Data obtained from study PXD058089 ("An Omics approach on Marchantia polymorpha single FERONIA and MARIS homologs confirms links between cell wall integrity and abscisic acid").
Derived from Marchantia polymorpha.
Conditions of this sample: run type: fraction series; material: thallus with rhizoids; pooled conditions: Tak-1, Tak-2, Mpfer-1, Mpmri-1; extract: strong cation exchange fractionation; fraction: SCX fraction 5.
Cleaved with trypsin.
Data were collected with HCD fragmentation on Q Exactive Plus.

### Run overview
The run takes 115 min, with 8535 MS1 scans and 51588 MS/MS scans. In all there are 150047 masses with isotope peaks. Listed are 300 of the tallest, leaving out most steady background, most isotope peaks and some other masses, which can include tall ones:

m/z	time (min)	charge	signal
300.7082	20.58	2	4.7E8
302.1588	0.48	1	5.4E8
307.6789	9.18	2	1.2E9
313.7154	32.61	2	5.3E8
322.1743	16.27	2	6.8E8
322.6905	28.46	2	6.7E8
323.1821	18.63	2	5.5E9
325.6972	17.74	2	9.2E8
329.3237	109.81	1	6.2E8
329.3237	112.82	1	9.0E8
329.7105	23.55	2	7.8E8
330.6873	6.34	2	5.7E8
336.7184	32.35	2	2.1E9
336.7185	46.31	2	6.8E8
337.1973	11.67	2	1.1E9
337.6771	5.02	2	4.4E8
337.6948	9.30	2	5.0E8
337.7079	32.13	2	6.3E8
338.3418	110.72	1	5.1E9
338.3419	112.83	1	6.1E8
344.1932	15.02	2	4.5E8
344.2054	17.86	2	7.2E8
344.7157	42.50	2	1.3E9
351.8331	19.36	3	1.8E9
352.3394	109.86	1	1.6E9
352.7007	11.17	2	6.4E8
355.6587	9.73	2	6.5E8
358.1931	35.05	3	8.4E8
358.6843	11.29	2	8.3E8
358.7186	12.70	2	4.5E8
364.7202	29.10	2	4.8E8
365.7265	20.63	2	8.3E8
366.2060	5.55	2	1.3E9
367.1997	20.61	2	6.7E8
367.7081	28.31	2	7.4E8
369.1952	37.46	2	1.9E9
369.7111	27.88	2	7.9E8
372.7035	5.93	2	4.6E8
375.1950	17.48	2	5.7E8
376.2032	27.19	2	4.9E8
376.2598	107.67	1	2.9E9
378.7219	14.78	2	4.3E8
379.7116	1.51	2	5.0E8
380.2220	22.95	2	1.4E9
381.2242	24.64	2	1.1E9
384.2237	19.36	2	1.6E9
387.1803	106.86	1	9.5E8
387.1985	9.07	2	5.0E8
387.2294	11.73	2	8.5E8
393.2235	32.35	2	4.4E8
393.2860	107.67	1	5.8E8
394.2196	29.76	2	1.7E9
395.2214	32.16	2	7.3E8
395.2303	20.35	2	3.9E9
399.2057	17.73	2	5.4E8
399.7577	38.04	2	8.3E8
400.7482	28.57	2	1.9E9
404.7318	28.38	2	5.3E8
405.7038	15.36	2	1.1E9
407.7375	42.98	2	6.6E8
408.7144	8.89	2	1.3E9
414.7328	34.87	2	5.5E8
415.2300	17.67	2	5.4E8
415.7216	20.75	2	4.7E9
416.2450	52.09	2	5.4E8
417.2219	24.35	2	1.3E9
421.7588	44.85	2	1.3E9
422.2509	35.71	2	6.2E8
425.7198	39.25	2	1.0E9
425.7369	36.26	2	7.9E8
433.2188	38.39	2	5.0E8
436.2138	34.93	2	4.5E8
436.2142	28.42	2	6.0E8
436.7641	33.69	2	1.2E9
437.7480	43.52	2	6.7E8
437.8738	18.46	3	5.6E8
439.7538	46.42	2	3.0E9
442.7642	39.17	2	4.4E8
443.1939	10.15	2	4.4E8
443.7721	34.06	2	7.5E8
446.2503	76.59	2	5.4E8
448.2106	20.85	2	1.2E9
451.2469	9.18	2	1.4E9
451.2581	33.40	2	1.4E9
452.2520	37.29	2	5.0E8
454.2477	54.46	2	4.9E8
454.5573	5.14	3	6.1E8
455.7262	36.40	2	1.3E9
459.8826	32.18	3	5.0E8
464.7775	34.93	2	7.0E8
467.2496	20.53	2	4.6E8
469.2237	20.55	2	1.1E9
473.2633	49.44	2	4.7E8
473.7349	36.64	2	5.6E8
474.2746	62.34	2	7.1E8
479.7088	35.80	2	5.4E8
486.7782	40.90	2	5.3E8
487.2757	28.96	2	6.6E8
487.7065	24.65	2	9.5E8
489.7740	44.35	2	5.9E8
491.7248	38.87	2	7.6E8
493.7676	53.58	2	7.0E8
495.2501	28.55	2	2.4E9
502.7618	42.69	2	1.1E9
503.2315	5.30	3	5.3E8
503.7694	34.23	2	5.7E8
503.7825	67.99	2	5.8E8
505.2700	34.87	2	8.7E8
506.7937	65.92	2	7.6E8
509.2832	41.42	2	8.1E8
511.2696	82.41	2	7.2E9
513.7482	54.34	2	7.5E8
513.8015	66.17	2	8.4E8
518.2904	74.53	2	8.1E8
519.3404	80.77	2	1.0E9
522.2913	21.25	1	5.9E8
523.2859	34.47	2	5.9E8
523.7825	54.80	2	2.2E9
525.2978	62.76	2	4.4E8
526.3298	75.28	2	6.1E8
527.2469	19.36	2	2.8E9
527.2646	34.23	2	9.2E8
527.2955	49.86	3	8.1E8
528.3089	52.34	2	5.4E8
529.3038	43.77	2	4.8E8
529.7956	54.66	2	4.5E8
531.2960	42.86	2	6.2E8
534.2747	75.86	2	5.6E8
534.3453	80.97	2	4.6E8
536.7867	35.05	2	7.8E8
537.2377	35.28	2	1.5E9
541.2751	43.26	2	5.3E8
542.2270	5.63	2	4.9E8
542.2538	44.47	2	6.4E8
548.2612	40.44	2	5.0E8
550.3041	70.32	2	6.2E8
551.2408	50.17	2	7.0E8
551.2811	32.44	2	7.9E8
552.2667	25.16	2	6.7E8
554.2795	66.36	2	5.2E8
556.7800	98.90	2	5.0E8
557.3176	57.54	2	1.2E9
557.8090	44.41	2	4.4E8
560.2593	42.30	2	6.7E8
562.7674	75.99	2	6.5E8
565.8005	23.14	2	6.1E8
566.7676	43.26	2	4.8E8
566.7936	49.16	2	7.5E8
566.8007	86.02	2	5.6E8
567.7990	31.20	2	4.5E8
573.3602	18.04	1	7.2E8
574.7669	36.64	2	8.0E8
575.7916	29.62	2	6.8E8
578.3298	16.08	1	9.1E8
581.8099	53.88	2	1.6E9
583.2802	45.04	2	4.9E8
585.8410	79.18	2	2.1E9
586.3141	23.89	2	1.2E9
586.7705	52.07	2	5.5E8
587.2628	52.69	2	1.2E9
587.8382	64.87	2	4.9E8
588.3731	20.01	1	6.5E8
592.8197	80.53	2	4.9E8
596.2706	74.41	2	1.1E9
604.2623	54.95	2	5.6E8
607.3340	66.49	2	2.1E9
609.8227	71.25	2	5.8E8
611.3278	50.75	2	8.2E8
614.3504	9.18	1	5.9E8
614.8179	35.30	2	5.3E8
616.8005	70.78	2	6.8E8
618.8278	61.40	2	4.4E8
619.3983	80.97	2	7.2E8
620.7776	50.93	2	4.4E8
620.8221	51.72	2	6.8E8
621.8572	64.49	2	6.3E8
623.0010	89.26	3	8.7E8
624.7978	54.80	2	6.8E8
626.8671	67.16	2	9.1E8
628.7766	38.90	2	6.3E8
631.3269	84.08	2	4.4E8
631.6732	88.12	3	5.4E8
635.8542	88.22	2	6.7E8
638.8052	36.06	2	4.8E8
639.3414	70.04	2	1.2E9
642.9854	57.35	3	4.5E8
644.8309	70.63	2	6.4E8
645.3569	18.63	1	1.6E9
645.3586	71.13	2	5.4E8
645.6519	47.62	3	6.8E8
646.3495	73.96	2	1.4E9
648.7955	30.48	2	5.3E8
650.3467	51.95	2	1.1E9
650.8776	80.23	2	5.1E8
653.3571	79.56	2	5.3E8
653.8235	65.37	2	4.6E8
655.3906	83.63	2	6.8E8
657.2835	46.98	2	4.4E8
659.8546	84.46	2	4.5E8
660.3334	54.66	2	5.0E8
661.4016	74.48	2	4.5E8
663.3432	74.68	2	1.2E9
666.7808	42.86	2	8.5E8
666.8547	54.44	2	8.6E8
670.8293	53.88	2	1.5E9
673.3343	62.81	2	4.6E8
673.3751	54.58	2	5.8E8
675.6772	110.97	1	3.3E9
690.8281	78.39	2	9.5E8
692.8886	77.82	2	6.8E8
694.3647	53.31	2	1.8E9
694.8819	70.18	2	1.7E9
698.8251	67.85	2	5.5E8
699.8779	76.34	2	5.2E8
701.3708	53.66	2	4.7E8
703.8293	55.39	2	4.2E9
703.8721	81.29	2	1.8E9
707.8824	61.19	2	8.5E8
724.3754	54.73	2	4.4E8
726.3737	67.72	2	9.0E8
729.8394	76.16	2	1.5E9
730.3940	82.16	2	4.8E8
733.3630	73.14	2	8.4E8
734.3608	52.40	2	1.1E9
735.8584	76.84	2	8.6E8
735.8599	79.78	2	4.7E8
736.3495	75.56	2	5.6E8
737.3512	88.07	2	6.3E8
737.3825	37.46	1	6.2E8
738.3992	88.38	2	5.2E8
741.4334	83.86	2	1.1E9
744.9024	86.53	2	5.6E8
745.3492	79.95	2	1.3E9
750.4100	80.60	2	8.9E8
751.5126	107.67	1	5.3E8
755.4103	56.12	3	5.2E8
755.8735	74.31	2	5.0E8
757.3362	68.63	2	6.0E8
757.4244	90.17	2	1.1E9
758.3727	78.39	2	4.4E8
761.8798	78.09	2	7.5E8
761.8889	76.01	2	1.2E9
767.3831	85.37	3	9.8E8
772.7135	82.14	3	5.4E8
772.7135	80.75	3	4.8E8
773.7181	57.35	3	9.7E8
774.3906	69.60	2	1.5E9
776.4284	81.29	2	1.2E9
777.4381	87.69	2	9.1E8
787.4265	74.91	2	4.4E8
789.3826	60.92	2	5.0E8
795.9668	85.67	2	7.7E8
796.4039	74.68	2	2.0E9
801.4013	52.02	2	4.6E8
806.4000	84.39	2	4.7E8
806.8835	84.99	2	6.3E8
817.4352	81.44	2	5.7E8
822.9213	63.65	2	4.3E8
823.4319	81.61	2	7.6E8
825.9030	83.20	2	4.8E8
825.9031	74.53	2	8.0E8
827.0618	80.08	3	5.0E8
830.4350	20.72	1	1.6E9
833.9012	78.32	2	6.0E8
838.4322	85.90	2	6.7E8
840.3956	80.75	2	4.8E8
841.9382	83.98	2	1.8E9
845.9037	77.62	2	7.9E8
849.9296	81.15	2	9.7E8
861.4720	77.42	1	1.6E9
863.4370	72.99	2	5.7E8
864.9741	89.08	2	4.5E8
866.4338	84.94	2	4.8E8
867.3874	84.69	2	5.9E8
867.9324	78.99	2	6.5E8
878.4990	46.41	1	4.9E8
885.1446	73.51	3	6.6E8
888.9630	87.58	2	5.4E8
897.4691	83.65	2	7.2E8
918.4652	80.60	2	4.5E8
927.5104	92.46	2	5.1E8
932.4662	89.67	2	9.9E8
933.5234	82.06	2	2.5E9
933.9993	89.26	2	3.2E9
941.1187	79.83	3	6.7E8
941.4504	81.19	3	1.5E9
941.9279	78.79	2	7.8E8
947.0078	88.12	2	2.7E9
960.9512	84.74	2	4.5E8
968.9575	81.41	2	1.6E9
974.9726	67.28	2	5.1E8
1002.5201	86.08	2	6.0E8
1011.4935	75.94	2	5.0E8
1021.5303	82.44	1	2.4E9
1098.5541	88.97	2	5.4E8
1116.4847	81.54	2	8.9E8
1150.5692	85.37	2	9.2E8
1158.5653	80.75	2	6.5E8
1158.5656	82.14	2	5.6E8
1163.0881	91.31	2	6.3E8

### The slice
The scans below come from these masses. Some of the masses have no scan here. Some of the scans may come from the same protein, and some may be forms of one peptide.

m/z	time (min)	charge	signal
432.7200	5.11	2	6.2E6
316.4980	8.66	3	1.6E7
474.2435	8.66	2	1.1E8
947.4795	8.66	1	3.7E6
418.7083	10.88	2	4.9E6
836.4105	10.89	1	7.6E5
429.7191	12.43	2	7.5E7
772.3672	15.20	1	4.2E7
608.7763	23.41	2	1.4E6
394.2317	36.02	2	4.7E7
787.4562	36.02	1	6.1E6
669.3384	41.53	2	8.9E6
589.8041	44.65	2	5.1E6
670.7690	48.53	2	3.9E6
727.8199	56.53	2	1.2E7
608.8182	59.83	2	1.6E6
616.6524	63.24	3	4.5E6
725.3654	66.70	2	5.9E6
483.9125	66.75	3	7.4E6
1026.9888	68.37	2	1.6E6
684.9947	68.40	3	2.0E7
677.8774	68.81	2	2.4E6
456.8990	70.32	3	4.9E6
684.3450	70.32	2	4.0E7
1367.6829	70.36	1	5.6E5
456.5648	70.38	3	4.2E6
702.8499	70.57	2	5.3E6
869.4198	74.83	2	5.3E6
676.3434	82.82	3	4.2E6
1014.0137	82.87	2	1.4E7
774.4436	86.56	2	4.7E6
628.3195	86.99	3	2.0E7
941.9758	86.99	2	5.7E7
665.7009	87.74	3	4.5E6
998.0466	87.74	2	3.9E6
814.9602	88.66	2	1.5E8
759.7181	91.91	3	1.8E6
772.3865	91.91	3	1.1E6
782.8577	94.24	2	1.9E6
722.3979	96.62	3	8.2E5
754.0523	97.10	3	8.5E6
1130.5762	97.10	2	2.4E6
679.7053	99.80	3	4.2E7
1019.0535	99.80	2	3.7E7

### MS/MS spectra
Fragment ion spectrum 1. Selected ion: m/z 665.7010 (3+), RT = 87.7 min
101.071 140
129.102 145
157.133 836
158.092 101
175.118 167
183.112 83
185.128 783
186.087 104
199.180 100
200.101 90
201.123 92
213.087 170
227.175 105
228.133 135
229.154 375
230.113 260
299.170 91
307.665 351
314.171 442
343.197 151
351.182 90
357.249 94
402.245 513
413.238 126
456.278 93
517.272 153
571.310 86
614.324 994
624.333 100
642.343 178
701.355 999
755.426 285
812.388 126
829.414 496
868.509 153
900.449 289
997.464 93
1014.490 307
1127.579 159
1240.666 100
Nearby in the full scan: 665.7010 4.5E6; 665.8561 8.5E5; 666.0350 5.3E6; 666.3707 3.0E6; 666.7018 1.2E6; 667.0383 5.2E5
Best candidate: ALEVTQILLNAQSPDGAVR
Conf.: secure, 99%
Matched peaks:
701.36 y7+
614.32 y6+
157.13 a2+
185.13 b2+
402.25 y4+
829.41 y8+
314.17 b3+
307.67 y6++
1014.49 y10+
900.45 y9+
755.43 b7+
230.11 int TQ
642.34 b6+
213.09 int PD
175.12 y1+
1127.58 y11+
517.27 y5+
868.51 b8+
343.20 int TQI
101.07 imm. Q
228.13 int LN
413.24 b4+
812.39 y8-NH3+
227.18 int IL
186.09 int NA
158.09 y1-NH3+
199.18 int IL-CO
1240.67 y12+
624.33 b6-H2O+
456.28 int TQIL
997.46 y10-NH3+
201.12 int VT
299.17 int LNA
351.18 y7++
200.10 int AQ
183.11 int VT-H2O

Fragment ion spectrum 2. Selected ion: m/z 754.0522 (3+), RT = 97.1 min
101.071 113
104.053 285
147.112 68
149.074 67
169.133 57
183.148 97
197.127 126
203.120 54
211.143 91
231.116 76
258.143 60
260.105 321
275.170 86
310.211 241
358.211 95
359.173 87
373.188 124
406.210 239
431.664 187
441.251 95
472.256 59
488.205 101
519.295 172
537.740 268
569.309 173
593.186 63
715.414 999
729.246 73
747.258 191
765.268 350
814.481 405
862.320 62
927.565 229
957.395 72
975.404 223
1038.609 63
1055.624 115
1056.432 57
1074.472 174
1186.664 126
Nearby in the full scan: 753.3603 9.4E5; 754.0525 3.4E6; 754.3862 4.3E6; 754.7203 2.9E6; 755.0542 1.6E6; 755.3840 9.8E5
Best candidate: C[+57.0215]STEDTAPIVMQLVPVIMQK
Conf.: secure, 99%
Matched peaks:
715.41 y6+
814.48 y7+
765.27 b7+
260.11 int MQ
104.05 imm. M
310.21 int PIV
406.21 y3+
927.57 y8+
975.40 b9+
747.26 b7-H2O+
1074.47 b10+
569.31 int PIVMQ
519.30 y4+
1186.66 y10+
197.13 int VP
373.19 int MQL
1055.62 y9+
101.07 imm. Q
183.15 int PI-CO
358.21 y6++
441.25 int PIVM
211.14 int PI
359.17 int VMQ
275.17 y2+
231.12 int VM
957.40 b9-H2O+
147.11 y1+
593.19 b5+
862.32 b8+
258.14 y2-NH3+
472.26 int IVMQ
169.13 int VP-CO
203.12 int VM-CO

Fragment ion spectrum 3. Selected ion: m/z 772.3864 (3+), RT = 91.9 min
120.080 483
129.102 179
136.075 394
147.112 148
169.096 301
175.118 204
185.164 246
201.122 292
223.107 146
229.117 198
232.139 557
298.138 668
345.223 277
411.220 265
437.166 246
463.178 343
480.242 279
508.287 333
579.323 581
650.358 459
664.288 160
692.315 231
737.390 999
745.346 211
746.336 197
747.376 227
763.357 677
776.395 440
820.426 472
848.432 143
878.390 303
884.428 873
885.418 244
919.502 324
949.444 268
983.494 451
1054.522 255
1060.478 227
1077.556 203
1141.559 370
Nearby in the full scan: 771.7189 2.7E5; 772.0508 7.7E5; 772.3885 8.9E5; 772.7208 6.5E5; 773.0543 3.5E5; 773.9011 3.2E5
Best candidate: YSADVNIPAELSAVM[+15.9949]SAAYIGR isolated at M+1
Conf.: secure, 99%
Matched peaks:
737.39 y7+
884.43 y8+
763.36 b7+
298.14 int PAE
579.32 y5+
232.14 y2+
820.43 y8-CH4SO+
650.36 y6+
983.49 y9+
776.40 y15++
136.08 imm. Y
1141.56 y11+
508.29 y4+
169.10 int PA
201.12 int LS
345.22 y3+
411.22 int IPAE
1054.52 y10+
437.17 b4+
1060.48 b10+
745.35 b7-H2O+
175.12 y1+
1077.56 y11-CH4SO+
746.34 b7-NH3+
223.11 a2+

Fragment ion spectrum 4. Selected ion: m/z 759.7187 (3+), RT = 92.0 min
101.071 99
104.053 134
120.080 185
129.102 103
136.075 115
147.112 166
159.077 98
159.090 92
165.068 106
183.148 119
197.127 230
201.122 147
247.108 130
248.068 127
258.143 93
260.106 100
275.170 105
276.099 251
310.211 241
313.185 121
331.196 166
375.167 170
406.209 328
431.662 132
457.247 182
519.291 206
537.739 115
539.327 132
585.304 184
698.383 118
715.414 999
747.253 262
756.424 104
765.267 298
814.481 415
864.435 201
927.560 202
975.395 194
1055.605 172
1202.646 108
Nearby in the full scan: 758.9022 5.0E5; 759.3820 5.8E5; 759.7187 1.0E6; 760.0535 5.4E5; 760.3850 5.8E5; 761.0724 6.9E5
Best candidate: C[+57.0215]STEDTAPIVM[+15.9949]QLVPVIMQK isolated at M+1
Conf.: secure, 99%
Matched peaks:
715.41 y6+
814.48 y7+
406.21 y3+
765.27 b7+
747.25 b7-H2O+
276.10 int M[+15.9949]Q
310.21 int PIV
197.13 int VP
519.29 y4+
927.56 y8+
975.40 b9+
585.30 int PIVM[+15.9949]Q
457.25 int PIVM[+15.9949]
375.17 int VM[+15.9949]Q
147.11 y1+
104.05 imm. M
247.11 int VM[+15.9949]
248.07 b2+
698.38 y6-NH3+
1202.65 y10+
275.17 y2+
756.42 y13++
129.10 y1-H2O+
260.11 int MQ
101.07 imm. Q
258.14 y2-NH3+

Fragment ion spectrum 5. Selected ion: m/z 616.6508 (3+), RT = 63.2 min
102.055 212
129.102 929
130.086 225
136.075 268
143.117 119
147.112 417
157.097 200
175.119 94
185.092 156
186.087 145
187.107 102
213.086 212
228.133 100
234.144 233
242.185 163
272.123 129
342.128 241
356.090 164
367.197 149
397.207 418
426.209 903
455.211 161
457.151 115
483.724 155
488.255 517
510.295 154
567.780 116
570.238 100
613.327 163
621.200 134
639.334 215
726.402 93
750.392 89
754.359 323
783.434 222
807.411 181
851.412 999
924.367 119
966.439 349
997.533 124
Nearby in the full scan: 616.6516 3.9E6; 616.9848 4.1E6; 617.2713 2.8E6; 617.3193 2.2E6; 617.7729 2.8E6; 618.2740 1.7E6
Best candidate: LKQNLEGVDPDEIYSK
Conf.: secure, 98%
Matched peaks:
851.41 y7+
129.10 y1-H2O+
426.21 y7++
397.21 y3+
147.11 y1+
966.44 y8+
754.36 y6+
136.08 imm. Y
342.13 int PDE
234.14 y2+
130.09 y1-NH3+
783.43 b7+
639.33 y5+
213.09 int DP
102.06 imm. E
157.10 int GV
242.19 b2+
455.21 int PDEI
185.09 int DP-CO
483.72 y8++
510.30 y4+
272.12 int GVD
997.53 b9+
228.13 int NL

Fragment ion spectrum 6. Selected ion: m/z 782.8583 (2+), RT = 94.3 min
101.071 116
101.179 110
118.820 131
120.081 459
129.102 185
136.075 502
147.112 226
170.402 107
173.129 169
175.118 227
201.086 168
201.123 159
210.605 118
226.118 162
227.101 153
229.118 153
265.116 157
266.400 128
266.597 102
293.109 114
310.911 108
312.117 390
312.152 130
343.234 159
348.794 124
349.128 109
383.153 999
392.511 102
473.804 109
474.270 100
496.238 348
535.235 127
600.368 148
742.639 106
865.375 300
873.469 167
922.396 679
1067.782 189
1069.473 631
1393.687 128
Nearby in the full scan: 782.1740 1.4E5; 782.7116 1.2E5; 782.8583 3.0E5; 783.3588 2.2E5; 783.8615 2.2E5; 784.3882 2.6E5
Best candidate: [-17.0265]-QAEALFGPYDWER
Conf.: secure, 98%
Matched peaks:
383.15 b4+
922.40 y7+
1069.47 y8+
136.08 imm. Y
120.08 imm. F
312.12 b3+
496.24 b5+
865.38 y6+
175.12 y1+
201.09 int AE
535.24 y8++
101.07 imm. Q

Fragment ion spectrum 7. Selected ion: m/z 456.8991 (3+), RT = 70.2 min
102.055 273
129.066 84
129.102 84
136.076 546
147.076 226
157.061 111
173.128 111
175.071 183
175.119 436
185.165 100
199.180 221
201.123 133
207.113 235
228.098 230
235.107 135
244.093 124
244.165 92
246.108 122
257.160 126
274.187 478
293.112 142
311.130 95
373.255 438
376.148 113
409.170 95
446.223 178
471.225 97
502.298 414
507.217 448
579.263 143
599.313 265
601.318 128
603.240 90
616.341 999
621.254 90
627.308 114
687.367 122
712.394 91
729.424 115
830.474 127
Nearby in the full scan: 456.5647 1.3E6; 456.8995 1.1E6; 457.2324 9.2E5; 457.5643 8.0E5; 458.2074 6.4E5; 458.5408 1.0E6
Best candidate: SSAYETLNEVVR isolated at M+1
Conf.: secure, 99%
Matched peaks:
616.34 y5+
136.08 imm. Y
274.19 y2+
373.26 y3+
175.12 y1+
502.30 y4+
102.06 imm. E
599.31 y5-NH3+
207.11 int AY-CO
228.10 b3-H2O+
147.08 a2+
175.07 b2+
293.11 int YE
235.11 int AY
830.47 y7+
257.16 y2-NH3+
244.09 int NE
246.11 b3+
729.42 y6+
157.06 b2-H2O+
409.17 b4+
712.39 y6-NH3+
621.25 b6-H2O+

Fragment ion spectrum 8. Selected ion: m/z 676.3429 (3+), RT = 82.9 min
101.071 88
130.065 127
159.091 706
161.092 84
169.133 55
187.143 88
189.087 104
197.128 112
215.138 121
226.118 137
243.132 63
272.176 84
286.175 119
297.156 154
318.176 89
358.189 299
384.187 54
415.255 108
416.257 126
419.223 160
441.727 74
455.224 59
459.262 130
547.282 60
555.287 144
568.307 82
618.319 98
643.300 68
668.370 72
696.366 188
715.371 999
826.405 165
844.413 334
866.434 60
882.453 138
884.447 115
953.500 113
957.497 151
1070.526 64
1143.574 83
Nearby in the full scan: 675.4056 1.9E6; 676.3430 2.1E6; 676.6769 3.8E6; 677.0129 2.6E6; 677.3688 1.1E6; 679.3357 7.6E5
Best candidate: TSPQASALQWLEPAQTGGGK
Conf.: secure, 99%
Matched peaks:
715.37 y8+
159.09 imm. W
844.41 y9+
358.19 y8++
826.41 y9-H2O+
419.22 y5+
297.16 int PQA
957.50 y10+
226.12 int PQ
884.45 b9+
189.09 b2+
618.32 y7+
318.18 y4+
101.07 imm. Q
161.09 a2+
1143.57 y11+
568.31 int PQASAL
643.30 b7+
1070.53 b10+
243.13 int LE
547.28 y6+
866.43 b9-H2O+
455.22 int PQASA
384.19 int SPQA
Probably mixed in: TLAIADVLPAPDR, 2+, precursor 676.38. Ions: b2+ 215.14, b3+ 286.18, y5+ 555.29, y6+ 668.37, y9+ 953.50

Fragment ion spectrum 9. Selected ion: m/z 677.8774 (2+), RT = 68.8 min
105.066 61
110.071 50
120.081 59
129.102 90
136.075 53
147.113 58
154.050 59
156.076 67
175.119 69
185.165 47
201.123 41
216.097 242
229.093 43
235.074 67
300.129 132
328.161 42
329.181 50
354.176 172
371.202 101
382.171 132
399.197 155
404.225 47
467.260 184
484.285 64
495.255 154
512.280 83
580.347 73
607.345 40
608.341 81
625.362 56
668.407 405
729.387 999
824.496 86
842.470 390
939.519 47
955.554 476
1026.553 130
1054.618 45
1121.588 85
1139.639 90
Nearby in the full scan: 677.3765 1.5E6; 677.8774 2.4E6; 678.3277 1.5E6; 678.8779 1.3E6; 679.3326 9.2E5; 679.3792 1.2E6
Best candidate: AGGNVLLPVETAGR isolated at M+1
Conf.: probable, 90%
Matched peaks:
729.39 y7+
955.55 y9+
842.47 y8+
399.20 b5+
495.26 b6-NH3+
382.17 b5-NH3+
300.13 b4+
371.20 a5+
512.28 b6+
608.34 b7-NH3+
175.12 y1+
484.29 a6+
625.36 b7+
404.23 y4+
1054.62 y10+
229.09 int GGN
328.16 int GGNV

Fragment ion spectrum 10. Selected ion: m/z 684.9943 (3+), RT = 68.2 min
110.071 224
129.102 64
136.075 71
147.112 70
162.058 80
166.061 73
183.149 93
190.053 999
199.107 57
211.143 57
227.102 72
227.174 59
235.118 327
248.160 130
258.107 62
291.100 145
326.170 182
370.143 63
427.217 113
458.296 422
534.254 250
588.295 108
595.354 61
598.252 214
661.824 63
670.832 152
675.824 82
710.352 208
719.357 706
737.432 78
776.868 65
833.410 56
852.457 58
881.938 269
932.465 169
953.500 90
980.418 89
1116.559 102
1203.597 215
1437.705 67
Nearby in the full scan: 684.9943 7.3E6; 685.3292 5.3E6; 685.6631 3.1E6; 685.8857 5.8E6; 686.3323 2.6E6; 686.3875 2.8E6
Best candidate: [+42.0106]-M[+15.9949]TPIDPHSYTDAAHPLTK
Conf.: secure, 99%
Matched peaks:
190.05 b1+
719.36 y13++
458.30 y4+
235.12 int PH
881.94 y16++
110.07 imm. H
1203.60 y11+
598.25 b5-H2O+
710.35 y13-H2O++
326.17 int PID
932.47 y17++
670.83 y12++
291.10 b2+
248.16 y2+
427.22 int TPID
588.30 y16+++
1116.56 y10+
183.15 int PI-CO
953.50 y9+
162.06 a1+
737.43 y7+
227.10 b2-CH4SO+
136.08 imm. Y
147.11 y1+
1437.71 y13+
776.87 y14++
129.10 y1-H2O+
661.82 y12-H2O++
370.14 b3-H2O+
258.11 int DAA
595.35 y5+
852.46 y8+
211.14 int PI
199.11 int TP
833.41 y15++

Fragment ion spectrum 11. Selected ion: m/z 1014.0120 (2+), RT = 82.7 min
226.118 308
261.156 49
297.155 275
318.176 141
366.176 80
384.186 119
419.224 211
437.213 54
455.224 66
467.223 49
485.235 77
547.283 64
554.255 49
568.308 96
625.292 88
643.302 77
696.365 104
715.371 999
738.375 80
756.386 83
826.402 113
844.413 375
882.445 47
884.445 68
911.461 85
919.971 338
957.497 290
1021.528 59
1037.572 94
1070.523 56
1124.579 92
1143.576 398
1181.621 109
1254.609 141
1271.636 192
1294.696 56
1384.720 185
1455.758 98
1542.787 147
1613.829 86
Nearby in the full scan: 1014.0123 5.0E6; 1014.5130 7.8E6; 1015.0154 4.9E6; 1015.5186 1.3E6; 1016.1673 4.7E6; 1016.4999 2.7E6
Same neutral mass as scan 8, at another charge and at about the same time. The peaks in common include that scan's b10+, y4+, y5+, y6+, y8+, y9+, y10+ and y11+.
Best candidate: TSPQASALQWLEPAQTGGGK
Conf.: secure, 99%
Matched peaks:
715.37 y8+
1143.58 y11+
844.41 y9+
919.97 y18++
226.12 int PQ
957.50 y10+
297.16 int PQA
419.22 y5+
1271.64 y12+
1384.72 y13+
1542.79 y15+
318.18 y4+
1254.61 y12-NH3+
384.19 int SPQA
826.40 y9-H2O+
1455.76 y14+
568.31 int PQASAL
625.29 b7-H2O+
1613.83 y16+
911.46 y18-NH3++
756.39 b8+
738.38 b8-H2O+
485.24 b5+
643.30 b7+
884.45 b9+
455.22 int PQASA
547.28 y6+
1070.52 b10+
467.22 b5-H2O+
261.16 y3+
554.26 b6-H2O+

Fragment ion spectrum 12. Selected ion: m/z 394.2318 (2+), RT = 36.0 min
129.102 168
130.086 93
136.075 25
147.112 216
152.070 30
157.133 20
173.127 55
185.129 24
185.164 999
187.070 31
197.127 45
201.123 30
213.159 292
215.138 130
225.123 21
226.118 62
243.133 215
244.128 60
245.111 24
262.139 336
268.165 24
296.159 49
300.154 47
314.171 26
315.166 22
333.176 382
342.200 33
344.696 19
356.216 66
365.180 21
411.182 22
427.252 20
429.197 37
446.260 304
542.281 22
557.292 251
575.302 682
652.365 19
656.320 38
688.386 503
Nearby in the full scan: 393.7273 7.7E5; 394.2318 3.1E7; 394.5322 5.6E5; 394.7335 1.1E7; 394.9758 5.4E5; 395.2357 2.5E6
Best candidate: VLELADK
Conf.: secure, 99%
Matched peaks:
185.16 a2+
575.30 y5+
688.39 y6+
333.18 y3+
262.14 y2+
446.26 y4+
213.16 b2+
557.29 y5-H2O+
147.11 y1+
243.13 int LE
129.10 y1-H2O+
215.14 int LE-CO
130.09 y1-NH3+
356.22 int LEL
244.13 y2-H2O+
296.16 int ELA-H2O
300.15 int LAD
429.20 int ELAD
342.20 b3+
187.07 int AD
314.17 int ELA
185.13 int LA
245.11 y2-NH3+
315.17 y3-H2O+
225.12 int LE-H2O
157.13 int LA-CO
427.25 int LELA
344.70 y6++

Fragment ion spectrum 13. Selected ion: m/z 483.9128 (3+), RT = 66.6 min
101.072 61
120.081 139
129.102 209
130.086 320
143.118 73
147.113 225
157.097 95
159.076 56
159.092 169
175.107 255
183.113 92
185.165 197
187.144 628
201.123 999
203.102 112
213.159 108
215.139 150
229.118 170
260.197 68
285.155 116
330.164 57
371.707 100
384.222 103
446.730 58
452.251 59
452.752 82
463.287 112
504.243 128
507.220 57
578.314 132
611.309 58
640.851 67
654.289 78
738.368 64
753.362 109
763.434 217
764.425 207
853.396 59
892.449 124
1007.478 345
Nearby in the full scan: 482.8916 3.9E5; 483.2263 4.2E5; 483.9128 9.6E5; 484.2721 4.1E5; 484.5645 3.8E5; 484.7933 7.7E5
Best candidate: DLTIDGAWDSTKK
Conf.: secure, 99%
Matched peaks:
201.12 a2+
187.14 int LT-CO
1007.48 y9+
130.09 y1-NH3+
147.11 y1+
129.10 y1-H2O+
229.12 b2+
159.09 imm. W
215.14 int LT
578.31 y5+
504.24 y9++
892.45 y8+
463.29 y4+
611.31 y11++
446.73 y8++
330.16 b3+

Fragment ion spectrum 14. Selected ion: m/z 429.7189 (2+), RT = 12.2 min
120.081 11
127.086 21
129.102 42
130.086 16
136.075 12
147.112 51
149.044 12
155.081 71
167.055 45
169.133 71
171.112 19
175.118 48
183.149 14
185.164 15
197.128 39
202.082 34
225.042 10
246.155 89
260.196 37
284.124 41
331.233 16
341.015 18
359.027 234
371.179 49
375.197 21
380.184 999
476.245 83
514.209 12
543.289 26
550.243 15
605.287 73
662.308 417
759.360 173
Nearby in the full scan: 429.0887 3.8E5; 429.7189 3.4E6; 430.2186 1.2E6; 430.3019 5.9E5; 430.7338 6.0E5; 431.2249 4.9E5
Best candidate: VPGETEAR
Conf.: secure, 99%
Matched peaks:
380.18 y7++
662.31 y6+
759.36 y7+
246.16 y2+
476.25 y4+
605.29 y5+
169.13 a2+
155.08 int PG
371.18 y7-H2O++
175.12 y1+
284.12 int PGE
197.13 b2+
127.09 int PG-CO
375.20 y3+
514.21 int PGETE

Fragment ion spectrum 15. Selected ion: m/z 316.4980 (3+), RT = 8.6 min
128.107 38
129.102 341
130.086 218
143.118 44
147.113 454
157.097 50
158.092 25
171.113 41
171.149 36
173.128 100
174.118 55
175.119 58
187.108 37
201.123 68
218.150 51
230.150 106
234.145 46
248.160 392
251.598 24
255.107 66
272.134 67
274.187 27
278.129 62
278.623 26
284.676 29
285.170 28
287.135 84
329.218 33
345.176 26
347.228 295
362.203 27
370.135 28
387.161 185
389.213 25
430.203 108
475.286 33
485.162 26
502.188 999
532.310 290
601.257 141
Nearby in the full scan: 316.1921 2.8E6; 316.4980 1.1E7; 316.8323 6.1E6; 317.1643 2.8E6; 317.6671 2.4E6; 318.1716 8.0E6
Best candidate: DRDDVVTK
Conf.: secure, 99%
Matched peaks:
502.19 b4+
147.11 y1+
248.16 y2+
129.10 y1-H2O+
347.23 y3+
130.09 y1-NH3+
387.16 b3+
601.26 b5+
230.15 y2-H2O+
173.13 int VT-CO
201.12 int VT
272.13 b2+
255.11 b2-NH3+
174.12 y3++
329.22 y3-H2O+
370.14 b3-NH3+
485.16 b4-NH3+
251.60 b4++

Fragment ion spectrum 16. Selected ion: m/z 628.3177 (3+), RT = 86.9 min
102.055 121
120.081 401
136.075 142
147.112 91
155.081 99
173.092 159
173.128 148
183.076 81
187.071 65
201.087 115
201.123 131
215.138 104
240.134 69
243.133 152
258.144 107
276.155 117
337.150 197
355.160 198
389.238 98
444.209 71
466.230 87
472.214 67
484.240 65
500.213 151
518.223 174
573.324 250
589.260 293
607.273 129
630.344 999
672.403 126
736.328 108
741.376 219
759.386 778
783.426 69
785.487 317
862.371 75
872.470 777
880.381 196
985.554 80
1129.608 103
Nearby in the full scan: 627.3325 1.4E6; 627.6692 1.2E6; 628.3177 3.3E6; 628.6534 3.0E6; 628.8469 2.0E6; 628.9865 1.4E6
Best candidate: EAATYAFGSILEGPSLEK
Conf.: secure, 99%
Matched peaks:
630.34 y6+
759.39 y7+
872.47 y8+
120.08 imm. F
589.26 b6-H2O+
573.32 y5+
741.38 y7-H2O+
355.16 b4-H2O+
880.38 b9-H2O+
518.22 b5-H2O+
173.09 a2+
243.13 int LE
173.13 int SI-CO
136.08 imm. Y
201.12 int SI
607.27 b6+
102.06 a1+
276.16 y2+
201.09 b2+
736.33 b7-H2O+
258.14 y2-H2O+
215.14 int LE-CO
1129.61 y11+
155.08 int GP
389.24 y3+
147.11 y1+
183.08 b2-H2O+
985.55 y9+
187.07 int EG

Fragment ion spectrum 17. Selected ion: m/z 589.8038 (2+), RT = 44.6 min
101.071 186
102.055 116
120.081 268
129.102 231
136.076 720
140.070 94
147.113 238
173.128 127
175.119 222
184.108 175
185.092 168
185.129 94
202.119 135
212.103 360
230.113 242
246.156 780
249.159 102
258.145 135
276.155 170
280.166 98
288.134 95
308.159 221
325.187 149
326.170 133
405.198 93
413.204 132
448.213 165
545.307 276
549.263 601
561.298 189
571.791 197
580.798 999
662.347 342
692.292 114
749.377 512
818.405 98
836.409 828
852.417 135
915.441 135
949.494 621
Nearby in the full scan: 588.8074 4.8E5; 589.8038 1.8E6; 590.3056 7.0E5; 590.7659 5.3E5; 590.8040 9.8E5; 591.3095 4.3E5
Best candidate: QTLSSLTSDAR
Conf.: secure, 99%
Matched peaks:
580.80 parent-H2O++
836.41 y8+
246.16 y2+
949.49 y9+
549.26 y5+
749.38 y7+
212.10 b2-H2O+
662.35 y6+
230.11 b2+
175.12 y1+
101.07 a1+
448.21 y4+
325.19 b3-H2O+
915.44 b9-H2O+
202.12 a2+
326.17 b3-NH3+
413.20 b4-NH3+
818.41 y8-H2O+

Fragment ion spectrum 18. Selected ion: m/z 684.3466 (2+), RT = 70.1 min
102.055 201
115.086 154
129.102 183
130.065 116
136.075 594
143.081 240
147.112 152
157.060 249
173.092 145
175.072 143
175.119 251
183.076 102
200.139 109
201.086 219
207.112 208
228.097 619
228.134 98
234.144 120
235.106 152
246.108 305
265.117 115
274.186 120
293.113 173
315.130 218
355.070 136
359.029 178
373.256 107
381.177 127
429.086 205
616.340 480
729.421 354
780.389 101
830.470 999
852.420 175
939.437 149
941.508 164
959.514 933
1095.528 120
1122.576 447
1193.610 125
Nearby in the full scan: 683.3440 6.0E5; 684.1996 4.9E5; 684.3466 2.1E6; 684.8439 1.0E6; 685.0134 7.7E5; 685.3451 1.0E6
Best candidate: SSAYETLNEVVR
Conf.: secure, 99%
Matched peaks:
830.47 y7+
959.51 y8+
228.10 b3-H2O+
136.08 imm. Y
616.34 y5+
1122.58 y9+
729.42 y6+
246.11 b3+
175.12 y1+
157.06 b2-H2O+
207.11 int AY-CO
102.06 imm. E
293.11 int YE
941.51 y8-H2O+
235.11 int AY
175.07 b2+
1193.61 y10+
274.19 y2+
265.12 int YE-CO
200.14 int LN-CO
373.26 y3+
228.13 int LN

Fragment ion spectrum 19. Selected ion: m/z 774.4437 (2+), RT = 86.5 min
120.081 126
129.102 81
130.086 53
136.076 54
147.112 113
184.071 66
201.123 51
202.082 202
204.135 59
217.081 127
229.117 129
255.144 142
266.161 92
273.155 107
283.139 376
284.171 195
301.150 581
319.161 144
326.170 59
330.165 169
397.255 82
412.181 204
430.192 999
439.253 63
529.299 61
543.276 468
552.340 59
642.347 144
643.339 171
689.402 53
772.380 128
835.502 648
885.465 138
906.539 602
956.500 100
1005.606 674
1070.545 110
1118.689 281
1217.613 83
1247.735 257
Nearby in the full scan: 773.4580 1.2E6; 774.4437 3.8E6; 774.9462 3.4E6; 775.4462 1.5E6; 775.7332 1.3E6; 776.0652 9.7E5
Best candidate: unidentified
Part of the spectrum fits: TDIFNALEGGPLDGK, 2+, precursor 773.89. Ions: y1+ 147.11, y2+ 204.14, b2+ 217.08, y3+ 319.16, b3+ 330.17, y5+ 529.30, y7+ 643.34, y8+ 772.38, y9+ 885.47, y10+ 956.50, y11+ 1070.55, y12+ 1217.61

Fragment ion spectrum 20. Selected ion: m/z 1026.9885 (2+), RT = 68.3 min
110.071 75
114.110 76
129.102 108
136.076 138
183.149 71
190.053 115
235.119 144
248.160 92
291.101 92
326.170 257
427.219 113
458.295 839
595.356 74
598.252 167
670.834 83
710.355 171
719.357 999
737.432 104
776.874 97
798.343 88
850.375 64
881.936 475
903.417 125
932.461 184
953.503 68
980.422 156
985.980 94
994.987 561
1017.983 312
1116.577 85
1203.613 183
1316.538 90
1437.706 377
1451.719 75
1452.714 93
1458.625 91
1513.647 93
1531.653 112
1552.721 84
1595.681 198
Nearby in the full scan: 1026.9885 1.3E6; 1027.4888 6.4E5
The same neutral mass as scan 10, at another charge and at about the same time. The peaks in common include that scan's y10+, y11+, y12++, y13+, y13++, y14++, y16++ and y17++.
Best candidate: [+42.0106]-M[+15.9949]TPIDPHSYTDAAHPLTK
Conf.: secure, 99%
Matched peaks:
719.36 y13++
458.30 y4+
994.99 parent-CH4SO++
881.94 y16++
1437.71 y13+
1017.98 parent-H2O++
326.17 int PID
1595.68 b14+
932.46 y17++
1203.61 y11+
710.36 y13-H2O++
598.25 b5-H2O+
235.12 int PH
136.08 imm. Y
903.42 b16++
190.05 b1+
427.22 int TPID
129.10 y1-H2O+
737.43 y7+
776.87 y14++
291.10 b2+
248.16 y2+
1458.63 b13+
1316.54 b11+
798.34 b14++
1116.58 y10+
1552.72 y14+
670.83 y12++
110.07 imm. H
595.36 y5+
953.50 y9+
850.38 b7+

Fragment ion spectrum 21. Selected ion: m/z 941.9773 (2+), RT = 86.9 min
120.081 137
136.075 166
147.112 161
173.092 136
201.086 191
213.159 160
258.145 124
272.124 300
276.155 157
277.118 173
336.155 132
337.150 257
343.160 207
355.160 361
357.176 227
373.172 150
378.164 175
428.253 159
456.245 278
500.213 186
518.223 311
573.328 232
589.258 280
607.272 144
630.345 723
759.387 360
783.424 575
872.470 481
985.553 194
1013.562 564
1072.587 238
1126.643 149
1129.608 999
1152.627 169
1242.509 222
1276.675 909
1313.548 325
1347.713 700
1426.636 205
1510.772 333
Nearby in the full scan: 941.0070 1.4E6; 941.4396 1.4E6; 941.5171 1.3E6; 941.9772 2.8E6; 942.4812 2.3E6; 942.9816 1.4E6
The same neutral mass as scan 16, at another charge and at about the same time. Recurring here: that scan's y1+, y2+, y5+, y6+, y7+, y8+, y9+ and y11+.
Best candidate: EAATYAFGSILEGPSLEK
Conf.: secure, 99%
Matched peaks:
1129.61 y11+
1276.68 y12+
630.35 y6+
1347.71 y13+
872.47 y8+
355.16 b4-H2O+
759.39 y7+
1510.77 y14+
518.22 b5-H2O+
272.12 b3+
589.26 b6-H2O+
1072.59 y10+
573.33 y5+
985.55 y9+
201.09 b2+
136.08 imm. Y
147.11 y1+
276.16 y2+
373.17 b4+
607.27 b6+
120.08 imm. F
173.09 a2+
336.16 int ATY
258.15 y2-H2O+
Probably mixed in: IAGDVLAC[+57.0215]DFMENAVEK, 2+, precursor 941.44. Ions: b4+ 357.18, b5+ 456.25, y10+ 1242.51, y11+ 1313.55, y12+ 1426.64

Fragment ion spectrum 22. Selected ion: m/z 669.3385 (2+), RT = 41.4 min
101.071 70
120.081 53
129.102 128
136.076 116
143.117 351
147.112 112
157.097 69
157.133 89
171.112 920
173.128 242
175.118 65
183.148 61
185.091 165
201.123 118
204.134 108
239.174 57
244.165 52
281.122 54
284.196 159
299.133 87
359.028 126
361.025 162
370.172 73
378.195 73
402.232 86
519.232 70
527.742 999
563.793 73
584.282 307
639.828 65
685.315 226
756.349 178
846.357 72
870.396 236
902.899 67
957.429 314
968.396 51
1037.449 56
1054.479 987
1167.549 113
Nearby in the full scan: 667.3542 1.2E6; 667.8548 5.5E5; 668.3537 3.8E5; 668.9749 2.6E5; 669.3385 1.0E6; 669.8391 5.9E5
Best candidate: AVLPSNAGSYSSGK
Conf.: secure, 99%
Matched peaks:
527.74 y11++
1054.48 y11+
171.11 b2+
143.12 a2+
957.43 y10+
584.28 y12++
870.40 y9+
685.32 y7+
756.35 y8+
185.09 int PS
284.20 b3+
129.10 y1-H2O+
136.08 imm. Y
1167.55 y12+
147.11 y1+
204.13 y2+
299.13 int PSN
378.20 y4+
370.17 int PSNA
519.23 y11-NH3++
157.10 int PS-CO
1037.45 y11-NH3+
281.12 int PSN-H2O

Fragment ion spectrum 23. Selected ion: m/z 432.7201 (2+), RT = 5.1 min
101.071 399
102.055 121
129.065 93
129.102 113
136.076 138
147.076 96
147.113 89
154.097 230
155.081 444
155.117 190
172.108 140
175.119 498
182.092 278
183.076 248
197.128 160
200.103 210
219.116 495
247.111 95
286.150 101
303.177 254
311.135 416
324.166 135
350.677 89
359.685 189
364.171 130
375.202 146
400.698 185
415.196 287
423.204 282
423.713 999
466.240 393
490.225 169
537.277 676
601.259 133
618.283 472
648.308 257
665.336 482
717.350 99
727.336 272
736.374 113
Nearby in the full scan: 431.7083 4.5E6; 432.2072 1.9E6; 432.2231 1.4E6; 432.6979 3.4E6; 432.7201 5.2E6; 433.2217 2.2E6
Best candidate: QAAGKM[+15.9949]SR
Conf.: uncertain, 55%
Matched peaks:
423.71 parent-H2O++
537.28 y4+
175.12 y1+
665.34 y6+
311.14 b4-NH3+
101.07 a1+
182.09 b2-H2O+
648.31 y6-NH3+
183.08 b2-NH3+
200.10 b2+
359.69 y7-H2O++
172.11 a2+
324.17 y6-H2O++
736.37 y7+
129.07 int AG

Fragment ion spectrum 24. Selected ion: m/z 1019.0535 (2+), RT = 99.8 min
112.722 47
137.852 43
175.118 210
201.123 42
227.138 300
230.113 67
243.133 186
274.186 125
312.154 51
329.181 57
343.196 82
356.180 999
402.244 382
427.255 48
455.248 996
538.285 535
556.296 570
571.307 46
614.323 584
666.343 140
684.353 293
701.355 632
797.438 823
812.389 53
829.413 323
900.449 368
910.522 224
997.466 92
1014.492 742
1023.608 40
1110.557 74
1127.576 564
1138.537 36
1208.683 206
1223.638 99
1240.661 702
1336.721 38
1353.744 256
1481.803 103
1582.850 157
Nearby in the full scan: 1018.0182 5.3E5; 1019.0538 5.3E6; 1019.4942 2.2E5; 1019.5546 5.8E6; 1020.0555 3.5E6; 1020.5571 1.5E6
Against scan 1, the neutral mass is about 42.01 Da heavier. Shared peaks include that scan's y4+, y6+, y7+, y8+, y9+, y10+, y11+ and y12+. Moved by the same mass: scan 1's b2+ to 227.14, b3+ to 356.18, b4+ to 455.25, b6+ to 684.35, b7+ to 797.44.
Best candidate: [+42.0106]-ALEVTQILLNAQSPDGAVR
Conf.: secure, 99%
Matched peaks:
356.18 b3+
455.25 b4+
797.44 b7+
1014.49 y10+
1240.66 y12+
701.36 y7+
614.32 y6+
556.30 b5+
1127.58 y11+
538.29 b5-H2O+
402.24 y4+
900.45 y9+
829.41 y8+
227.14 b2+
684.35 b6+
1353.74 y13+
910.52 b8+
175.12 y1+
1208.68 b11+
243.13 int LE
1582.85 y15+
666.34 b6-H2O+
274.19 y2+
1481.80 y14+
1223.64 y12-NH3+
997.47 y10-NH3+
343.20 int TQI
1110.56 y11-NH3+
230.11 int TQ
329.18 int VTQ
812.39 y8-NH3+
427.26 a4+
201.12 int VT
1023.61 b9+

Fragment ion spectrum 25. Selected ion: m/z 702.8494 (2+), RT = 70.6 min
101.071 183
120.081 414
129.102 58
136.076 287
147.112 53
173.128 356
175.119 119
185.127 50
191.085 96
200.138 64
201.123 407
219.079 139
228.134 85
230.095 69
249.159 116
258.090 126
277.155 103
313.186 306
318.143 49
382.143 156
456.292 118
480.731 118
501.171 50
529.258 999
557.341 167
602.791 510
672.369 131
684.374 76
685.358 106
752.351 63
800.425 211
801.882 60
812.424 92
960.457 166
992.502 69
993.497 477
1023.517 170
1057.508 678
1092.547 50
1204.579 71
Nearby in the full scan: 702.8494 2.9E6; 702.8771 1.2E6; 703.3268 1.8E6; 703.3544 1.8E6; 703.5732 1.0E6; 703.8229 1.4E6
Best candidate: SIFPC[+57.0215]QDTPIAR
Conf.: secure, 99%
Matched peaks:
529.26 y9++
1057.51 y9+
602.79 y10++
120.08 imm. F
201.12 b2+
173.13 a2+
800.43 y7+
101.07 imm. Q
557.34 y5+
960.46 y8+
672.37 y6+
258.09 int PC[+57.0215]
175.12 y1+
480.73 y8++
456.29 y4+
1204.58 y10+
230.10 int PC[+57.0215]-CO
185.13 int IA

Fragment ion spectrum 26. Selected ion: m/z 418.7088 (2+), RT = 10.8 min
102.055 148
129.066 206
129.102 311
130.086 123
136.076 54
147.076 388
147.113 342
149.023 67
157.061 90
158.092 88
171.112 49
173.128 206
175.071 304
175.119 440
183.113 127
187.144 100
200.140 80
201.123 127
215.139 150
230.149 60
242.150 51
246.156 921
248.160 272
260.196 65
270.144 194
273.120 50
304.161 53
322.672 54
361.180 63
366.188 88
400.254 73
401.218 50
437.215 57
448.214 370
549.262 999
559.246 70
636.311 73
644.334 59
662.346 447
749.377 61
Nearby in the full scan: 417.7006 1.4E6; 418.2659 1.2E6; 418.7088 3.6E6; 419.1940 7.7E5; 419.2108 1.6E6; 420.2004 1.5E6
Against scan 17, this peptide measures about 342.19 Da lighter. Shared peaks include that scan's y1+, y2+, y4+, y5+, y6+ and y7+.
Best candidate: SSLTSDAR
Conf.: secure, 99%
Matched peaks:
549.26 y5+
246.16 y2+
662.35 y6+
175.12 y1+
147.08 a2+
448.21 y4+
175.07 b2+
173.13 int SL-CO
270.14 b3-H2O+
215.14 int LT
201.12 int SL
183.11 int SL-H2O
187.14 int LT-CO
157.06 b2-H2O+
158.09 y1-NH3+
366.19 y7-H2O++
361.18 y3+
749.38 y7+
644.33 y6-H2O+
322.67 y6-H2O++

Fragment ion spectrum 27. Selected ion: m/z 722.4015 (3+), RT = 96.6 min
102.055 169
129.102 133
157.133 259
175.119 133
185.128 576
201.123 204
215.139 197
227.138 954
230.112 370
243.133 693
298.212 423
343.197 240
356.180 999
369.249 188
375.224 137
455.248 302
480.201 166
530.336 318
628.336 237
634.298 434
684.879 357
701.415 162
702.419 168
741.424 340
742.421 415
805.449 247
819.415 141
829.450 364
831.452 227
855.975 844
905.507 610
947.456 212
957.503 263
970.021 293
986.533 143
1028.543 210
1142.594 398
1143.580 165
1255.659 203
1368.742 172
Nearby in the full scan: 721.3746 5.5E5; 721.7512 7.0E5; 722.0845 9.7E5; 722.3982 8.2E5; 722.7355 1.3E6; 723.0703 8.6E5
Against scan 24, this peptide measures about 128.09 Da heavier. The peaks in common include that scan's b2+, b3+ and b4+. Shifted by that mass: scan 24's y4+ to 530.34 (y5+ here), y6+ to 742.42 (y7+ here), y7+ to 829.45 (y8+ here), y8+ to 957.50 (y9+ here), y9+ to 1028.54 (y10+ here).
Best candidate: [+42.0106]-ALEVTQILLNAQSPDGAVRK
Conf.: secure, 99%
Matched peaks:
356.18 b3+
227.14 b2+
855.98 y16++
243.13 int LE
905.51 y17++
742.42 y7+
1142.59 y11+
230.11 int TQ
829.45 y8+
684.88 y13++
741.42 y14++
530.34 y5+
455.25 b4+
970.02 y18++
957.50 y9+
805.45 y15++
343.20 int TQI
628.34 y12++
1028.54 y10+
201.12 int VT
1255.66 y12+
215.14 int LE-CO
1368.74 y13+
102.06 imm. E
129.10 y1-H2O+
Probably mixed in: ALLAPASLIAANAGVEGAVVVEK, 3+, precursor 721.75. Ions: b2+ 185.13, b3+ 298.21, b4+ 369.25, y3+ 375.22, y7+ 701.42

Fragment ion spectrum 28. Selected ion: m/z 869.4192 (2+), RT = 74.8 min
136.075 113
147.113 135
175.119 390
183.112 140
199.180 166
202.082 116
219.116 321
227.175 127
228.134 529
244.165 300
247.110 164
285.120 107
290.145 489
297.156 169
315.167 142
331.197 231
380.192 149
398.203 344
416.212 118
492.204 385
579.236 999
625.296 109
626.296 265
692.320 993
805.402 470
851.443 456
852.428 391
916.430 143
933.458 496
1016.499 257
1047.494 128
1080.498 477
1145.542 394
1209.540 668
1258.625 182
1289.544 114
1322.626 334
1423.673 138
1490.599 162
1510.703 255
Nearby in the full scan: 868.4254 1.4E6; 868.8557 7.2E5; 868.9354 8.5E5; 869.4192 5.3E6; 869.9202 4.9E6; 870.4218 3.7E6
Best candidate: LNSTLEM[+15.9949]QILSSDDR
Conf.: secure, 99%
Matched peaks:
579.24 y5+
692.32 y6+
1209.54 y10+
228.13 b2+
933.46 y8+
290.15 y2+
1080.50 y9+
805.40 y7+
1145.54 y10-CH4SO+
175.12 y1+
492.20 y4+
398.20 b4-H2O+
1322.63 y11+
1016.50 y9-CH4SO+
1510.70 y13+
1258.63 y11-CH4SO+
297.16 b3-H2O+
199.18 int IL-CO
916.43 y8-NH3+
315.17 b3+
1423.67 y12+
227.18 int IL
416.21 b4+
202.08 int NS

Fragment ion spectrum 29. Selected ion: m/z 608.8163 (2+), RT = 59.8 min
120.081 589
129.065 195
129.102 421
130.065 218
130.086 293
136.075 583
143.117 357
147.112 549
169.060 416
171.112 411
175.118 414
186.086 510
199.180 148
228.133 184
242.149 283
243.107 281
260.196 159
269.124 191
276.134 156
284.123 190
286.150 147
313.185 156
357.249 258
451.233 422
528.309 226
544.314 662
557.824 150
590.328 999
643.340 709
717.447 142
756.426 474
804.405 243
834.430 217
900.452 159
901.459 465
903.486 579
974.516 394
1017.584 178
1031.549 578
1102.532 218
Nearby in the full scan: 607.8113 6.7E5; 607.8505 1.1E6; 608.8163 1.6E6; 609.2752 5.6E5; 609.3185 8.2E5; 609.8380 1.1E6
Best candidate: GQGAFLN[+0.9840]GNPIK
Conf.: probable, 90%
Matched peaks:
643.34 y6+
120.08 imm. F
903.49 y8+
1031.55 y10+
147.11 y1+
186.09 b2+
756.43 y7+
129.10 y1-H2O+
169.06 b2-NH3+
974.52 y9+
130.09 y1-NH3+
243.11 b3+
357.25 y3+
528.31 y5+
129.07 int GA
269.12 int GNP
260.20 y2+
276.13 int GAF

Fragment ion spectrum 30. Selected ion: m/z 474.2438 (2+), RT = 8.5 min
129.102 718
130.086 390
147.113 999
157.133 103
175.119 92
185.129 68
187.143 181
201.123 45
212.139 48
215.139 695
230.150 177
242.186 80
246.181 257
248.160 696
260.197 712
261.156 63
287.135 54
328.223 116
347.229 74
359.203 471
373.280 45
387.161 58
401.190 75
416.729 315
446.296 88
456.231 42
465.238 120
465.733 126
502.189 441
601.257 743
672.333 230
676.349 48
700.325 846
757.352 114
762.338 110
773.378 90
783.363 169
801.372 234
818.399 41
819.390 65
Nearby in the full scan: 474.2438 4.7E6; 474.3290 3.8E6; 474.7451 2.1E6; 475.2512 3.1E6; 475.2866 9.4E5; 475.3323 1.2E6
The same neutral mass as scan 15, at another charge and at about the same time. Recurring here: scan 15's b3+, b4+, b5+, y1+, y2+ and y3+.
Best candidate: DRDDVVTK
Conf.: secure, 99%
Matched peaks:
147.11 y1+
700.33 b6+
601.26 b5+
129.10 y1-H2O+
248.16 y2+
215.14 y4-NH3++
502.19 b4+
130.09 y1-NH3+
416.73 y7++
801.37 b7+
672.33 a6+
230.15 y2-H2O+
783.36 b7-H2O+
465.73 parent-NH3++
465.24 parent-H2O++
773.38 a7+
446.30 y4+
401.19 b7++
347.23 y3+
387.16 b3+
676.35 y6+
201.12 int VT

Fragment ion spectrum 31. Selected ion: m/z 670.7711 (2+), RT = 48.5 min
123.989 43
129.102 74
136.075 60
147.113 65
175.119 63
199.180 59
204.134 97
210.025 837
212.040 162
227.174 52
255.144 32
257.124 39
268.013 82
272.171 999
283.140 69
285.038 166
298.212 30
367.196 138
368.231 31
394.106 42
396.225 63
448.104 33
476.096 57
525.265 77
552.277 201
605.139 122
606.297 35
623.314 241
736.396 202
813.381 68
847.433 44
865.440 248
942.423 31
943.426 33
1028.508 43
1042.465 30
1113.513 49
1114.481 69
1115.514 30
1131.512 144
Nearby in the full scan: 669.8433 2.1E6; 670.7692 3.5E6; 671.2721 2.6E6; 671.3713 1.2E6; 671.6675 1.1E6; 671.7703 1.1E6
Best candidate: unknown

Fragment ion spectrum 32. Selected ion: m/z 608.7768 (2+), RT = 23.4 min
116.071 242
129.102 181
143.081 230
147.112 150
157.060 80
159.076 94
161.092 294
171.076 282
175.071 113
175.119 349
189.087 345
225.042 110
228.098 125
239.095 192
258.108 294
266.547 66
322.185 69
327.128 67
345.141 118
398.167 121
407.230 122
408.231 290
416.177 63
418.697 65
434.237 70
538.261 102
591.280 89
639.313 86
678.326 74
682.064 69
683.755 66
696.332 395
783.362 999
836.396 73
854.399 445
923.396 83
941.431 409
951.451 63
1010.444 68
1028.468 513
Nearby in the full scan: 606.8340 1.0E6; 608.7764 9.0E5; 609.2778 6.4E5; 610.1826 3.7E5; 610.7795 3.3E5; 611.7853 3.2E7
Best candidate: STSSASGTFTDR
Conf.: secure, 99%
Matched peaks:
783.36 y7+
1028.47 y10+
854.40 y8+
941.43 y9+
696.33 y6+
175.12 y1+
189.09 b2+
258.11 b3-H2O+
161.09 a2+
171.08 b2-H2O+
345.14 b4-H2O+
175.07 int SS
538.26 y4+
159.08 int SA
639.31 y5+
157.06 int SS-H2O
678.33 y6-H2O+
836.40 y8-H2O+
1010.44 y10-H2O+
418.70 y8-H2O++
416.18 b5-H2O+

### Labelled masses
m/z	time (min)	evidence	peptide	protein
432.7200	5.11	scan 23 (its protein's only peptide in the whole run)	QAAGKM[+15.9949]SR (uncertain)	Pseudouridine synthase RsuA/RluA-like domain-containing protein (A0A176VEG1), if the peptide is right (rests on one peptide)
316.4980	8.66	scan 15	DRDDVVTK	Importin N-terminal domain-containing protein (A0A176VSM4)
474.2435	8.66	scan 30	DRDDVVTK	Importin N-terminal domain-containing protein (A0A176VSM4)
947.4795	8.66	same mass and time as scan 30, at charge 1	DRDDVVTK	Importin N-terminal domain-containing protein (A0A176VSM4)
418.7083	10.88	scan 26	SSLTSDAR	Importin N-terminal domain-containing protein (A0A176VSM4)
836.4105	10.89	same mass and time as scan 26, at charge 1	SSLTSDAR	Importin N-terminal domain-containing protein (A0A176VSM4)
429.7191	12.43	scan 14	VPGETEAR	Calponin-homology (CH) domain-containing protein (A0A176WTV7)
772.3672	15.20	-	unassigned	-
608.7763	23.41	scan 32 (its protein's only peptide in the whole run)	STSSASGTFTDR	Protein kinase domain-containing protein (A0A176W392) (rests on one peptide)
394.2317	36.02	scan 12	VLELADK	Calponin-homology (CH) domain-containing protein (A0A176WTV7)
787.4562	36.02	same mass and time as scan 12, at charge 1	VLELADK	Calponin-homology (CH) domain-containing protein (A0A176WTV7)
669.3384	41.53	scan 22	AVLPSNAGSYSSGK	a variant or close relative of Calponin-homology (CH) domain-containing protein (A0A176WTV7)
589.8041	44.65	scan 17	QTLSSLTSDAR	Importin N-terminal domain-containing protein (A0A176VSM4)
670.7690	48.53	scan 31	unassigned	-
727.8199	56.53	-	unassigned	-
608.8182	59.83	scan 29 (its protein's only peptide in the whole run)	GQGAFLN[+0.9840]GNPIK	Inositol-phosphate phosphatase (A0A176VJX1) (rests on one peptide)
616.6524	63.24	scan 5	LKQNLEGVDPDEIYSK	Calponin-homology (CH) domain-containing protein (A0A176WTV7)
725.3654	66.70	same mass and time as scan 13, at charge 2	DLTIDGAWDSTKK	Calponin-homology (CH) domain-containing protein (A0A176WTV7)
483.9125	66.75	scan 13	DLTIDGAWDSTKK	Calponin-homology (CH) domain-containing protein (A0A176WTV7)
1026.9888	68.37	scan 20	[+42.0106]-M[+15.9949]TPIDPHSYTDAAHPLTK	Calponin-homology (CH) domain-containing protein (A0A176WTV7)
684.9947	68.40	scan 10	[+42.0106]-M[+15.9949]TPIDPHSYTDAAHPLTK	Calponin-homology (CH) domain-containing protein (A0A176WTV7)
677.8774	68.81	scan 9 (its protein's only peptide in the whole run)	AGGNVLLPVETAGR isolated at M+1	Cleavage and polyadenylation specificity factor subunit 2 (A0A176VMN1) (rests on one peptide)
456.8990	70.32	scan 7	SSAYETLNEVVR isolated at M+1	Importin N-terminal domain-containing protein (A0A176VSM4)
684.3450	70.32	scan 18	SSAYETLNEVVR	Importin N-terminal domain-containing protein (A0A176VSM4)
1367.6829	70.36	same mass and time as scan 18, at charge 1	SSAYETLNEVVR	Importin N-terminal domain-containing protein (A0A176VSM4)
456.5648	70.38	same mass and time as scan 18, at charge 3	SSAYETLNEVVR	Importin N-terminal domain-containing protein (A0A176VSM4)
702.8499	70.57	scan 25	SIFPC[+57.0215]QDTPIAR	Calponin-homology (CH) domain-containing protein (A0A176WTV7)
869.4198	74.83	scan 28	LNSTLEM[+15.9949]QILSSDDR	Importin N-terminal domain-containing protein (A0A176VSM4)
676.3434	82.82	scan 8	TSPQASALQWLEPAQTGGGK	Calponin-homology (CH) domain-containing protein (A0A176WTV7)
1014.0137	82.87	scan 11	TSPQASALQWLEPAQTGGGK	Calponin-homology (CH) domain-containing protein (A0A176WTV7)
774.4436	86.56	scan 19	unassigned	-
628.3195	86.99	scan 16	EAATYAFGSILEGPSLEK	Importin N-terminal domain-containing protein (A0A176VSM4)
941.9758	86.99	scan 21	EAATYAFGSILEGPSLEK	Importin N-terminal domain-containing protein (A0A176VSM4)
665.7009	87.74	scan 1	ALEVTQILLNAQSPDGAVR	Importin N-terminal domain-containing protein (A0A176VSM4)
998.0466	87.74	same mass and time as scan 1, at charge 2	ALEVTQILLNAQSPDGAVR	Importin N-terminal domain-containing protein (A0A176VSM4)
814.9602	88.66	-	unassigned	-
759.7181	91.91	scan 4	C[+57.0215]STEDTAPIVM[+15.9949]QLVPVIMQK isolated at M+1	Importin N-terminal domain-containing protein (A0A176VSM4)
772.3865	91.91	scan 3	YSADVNIPAELSAVM[+15.9949]SAAYIGR isolated at M+1	Calponin-homology (CH) domain-containing protein (A0A176WTV7)
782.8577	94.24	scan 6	[-17.0265]-QAEALFGPYDWER	Calponin-homology (CH) domain-containing protein (A0A176WTV7)
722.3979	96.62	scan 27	[+42.0106]-ALEVTQILLNAQSPDGAVRK	Importin N-terminal domain-containing protein (A0A176VSM4)
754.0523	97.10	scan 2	C[+57.0215]STEDTAPIVMQLVPVIMQK	Importin N-terminal domain-containing protein (A0A176VSM4)
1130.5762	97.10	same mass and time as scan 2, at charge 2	C[+57.0215]STEDTAPIVMQLVPVIMQK	Importin N-terminal domain-containing protein (A0A176VSM4)
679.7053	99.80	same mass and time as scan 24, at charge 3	[+42.0106]-ALEVTQILLNAQSPDGAVR	Importin N-terminal domain-containing protein (A0A176VSM4)
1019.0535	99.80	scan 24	[+42.0106]-ALEVTQILLNAQSPDGAVR	Importin N-terminal domain-containing protein (A0A176VSM4)

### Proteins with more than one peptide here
- Scans 1, 2, 4, 7, 15, 16, 17, 18, 21, 24, 26, 27, 28 and 30: 9 peptides of Importin N-terminal domain-containing protein (AXG93_369s1380, A0A176VSM4). These scans cover residues 2-21, 99-109, 389-406, 528-574 and 808-815 of its 874 residues.
- Scans 3, 5, 6, 8, 10, 11, 12, 13, 14, 20, 22 and 25: 10 peptides of Calponin-homology (CH) domain-containing protein (AXG93_1154s1670, A0A176WTV7) or of its close relatives.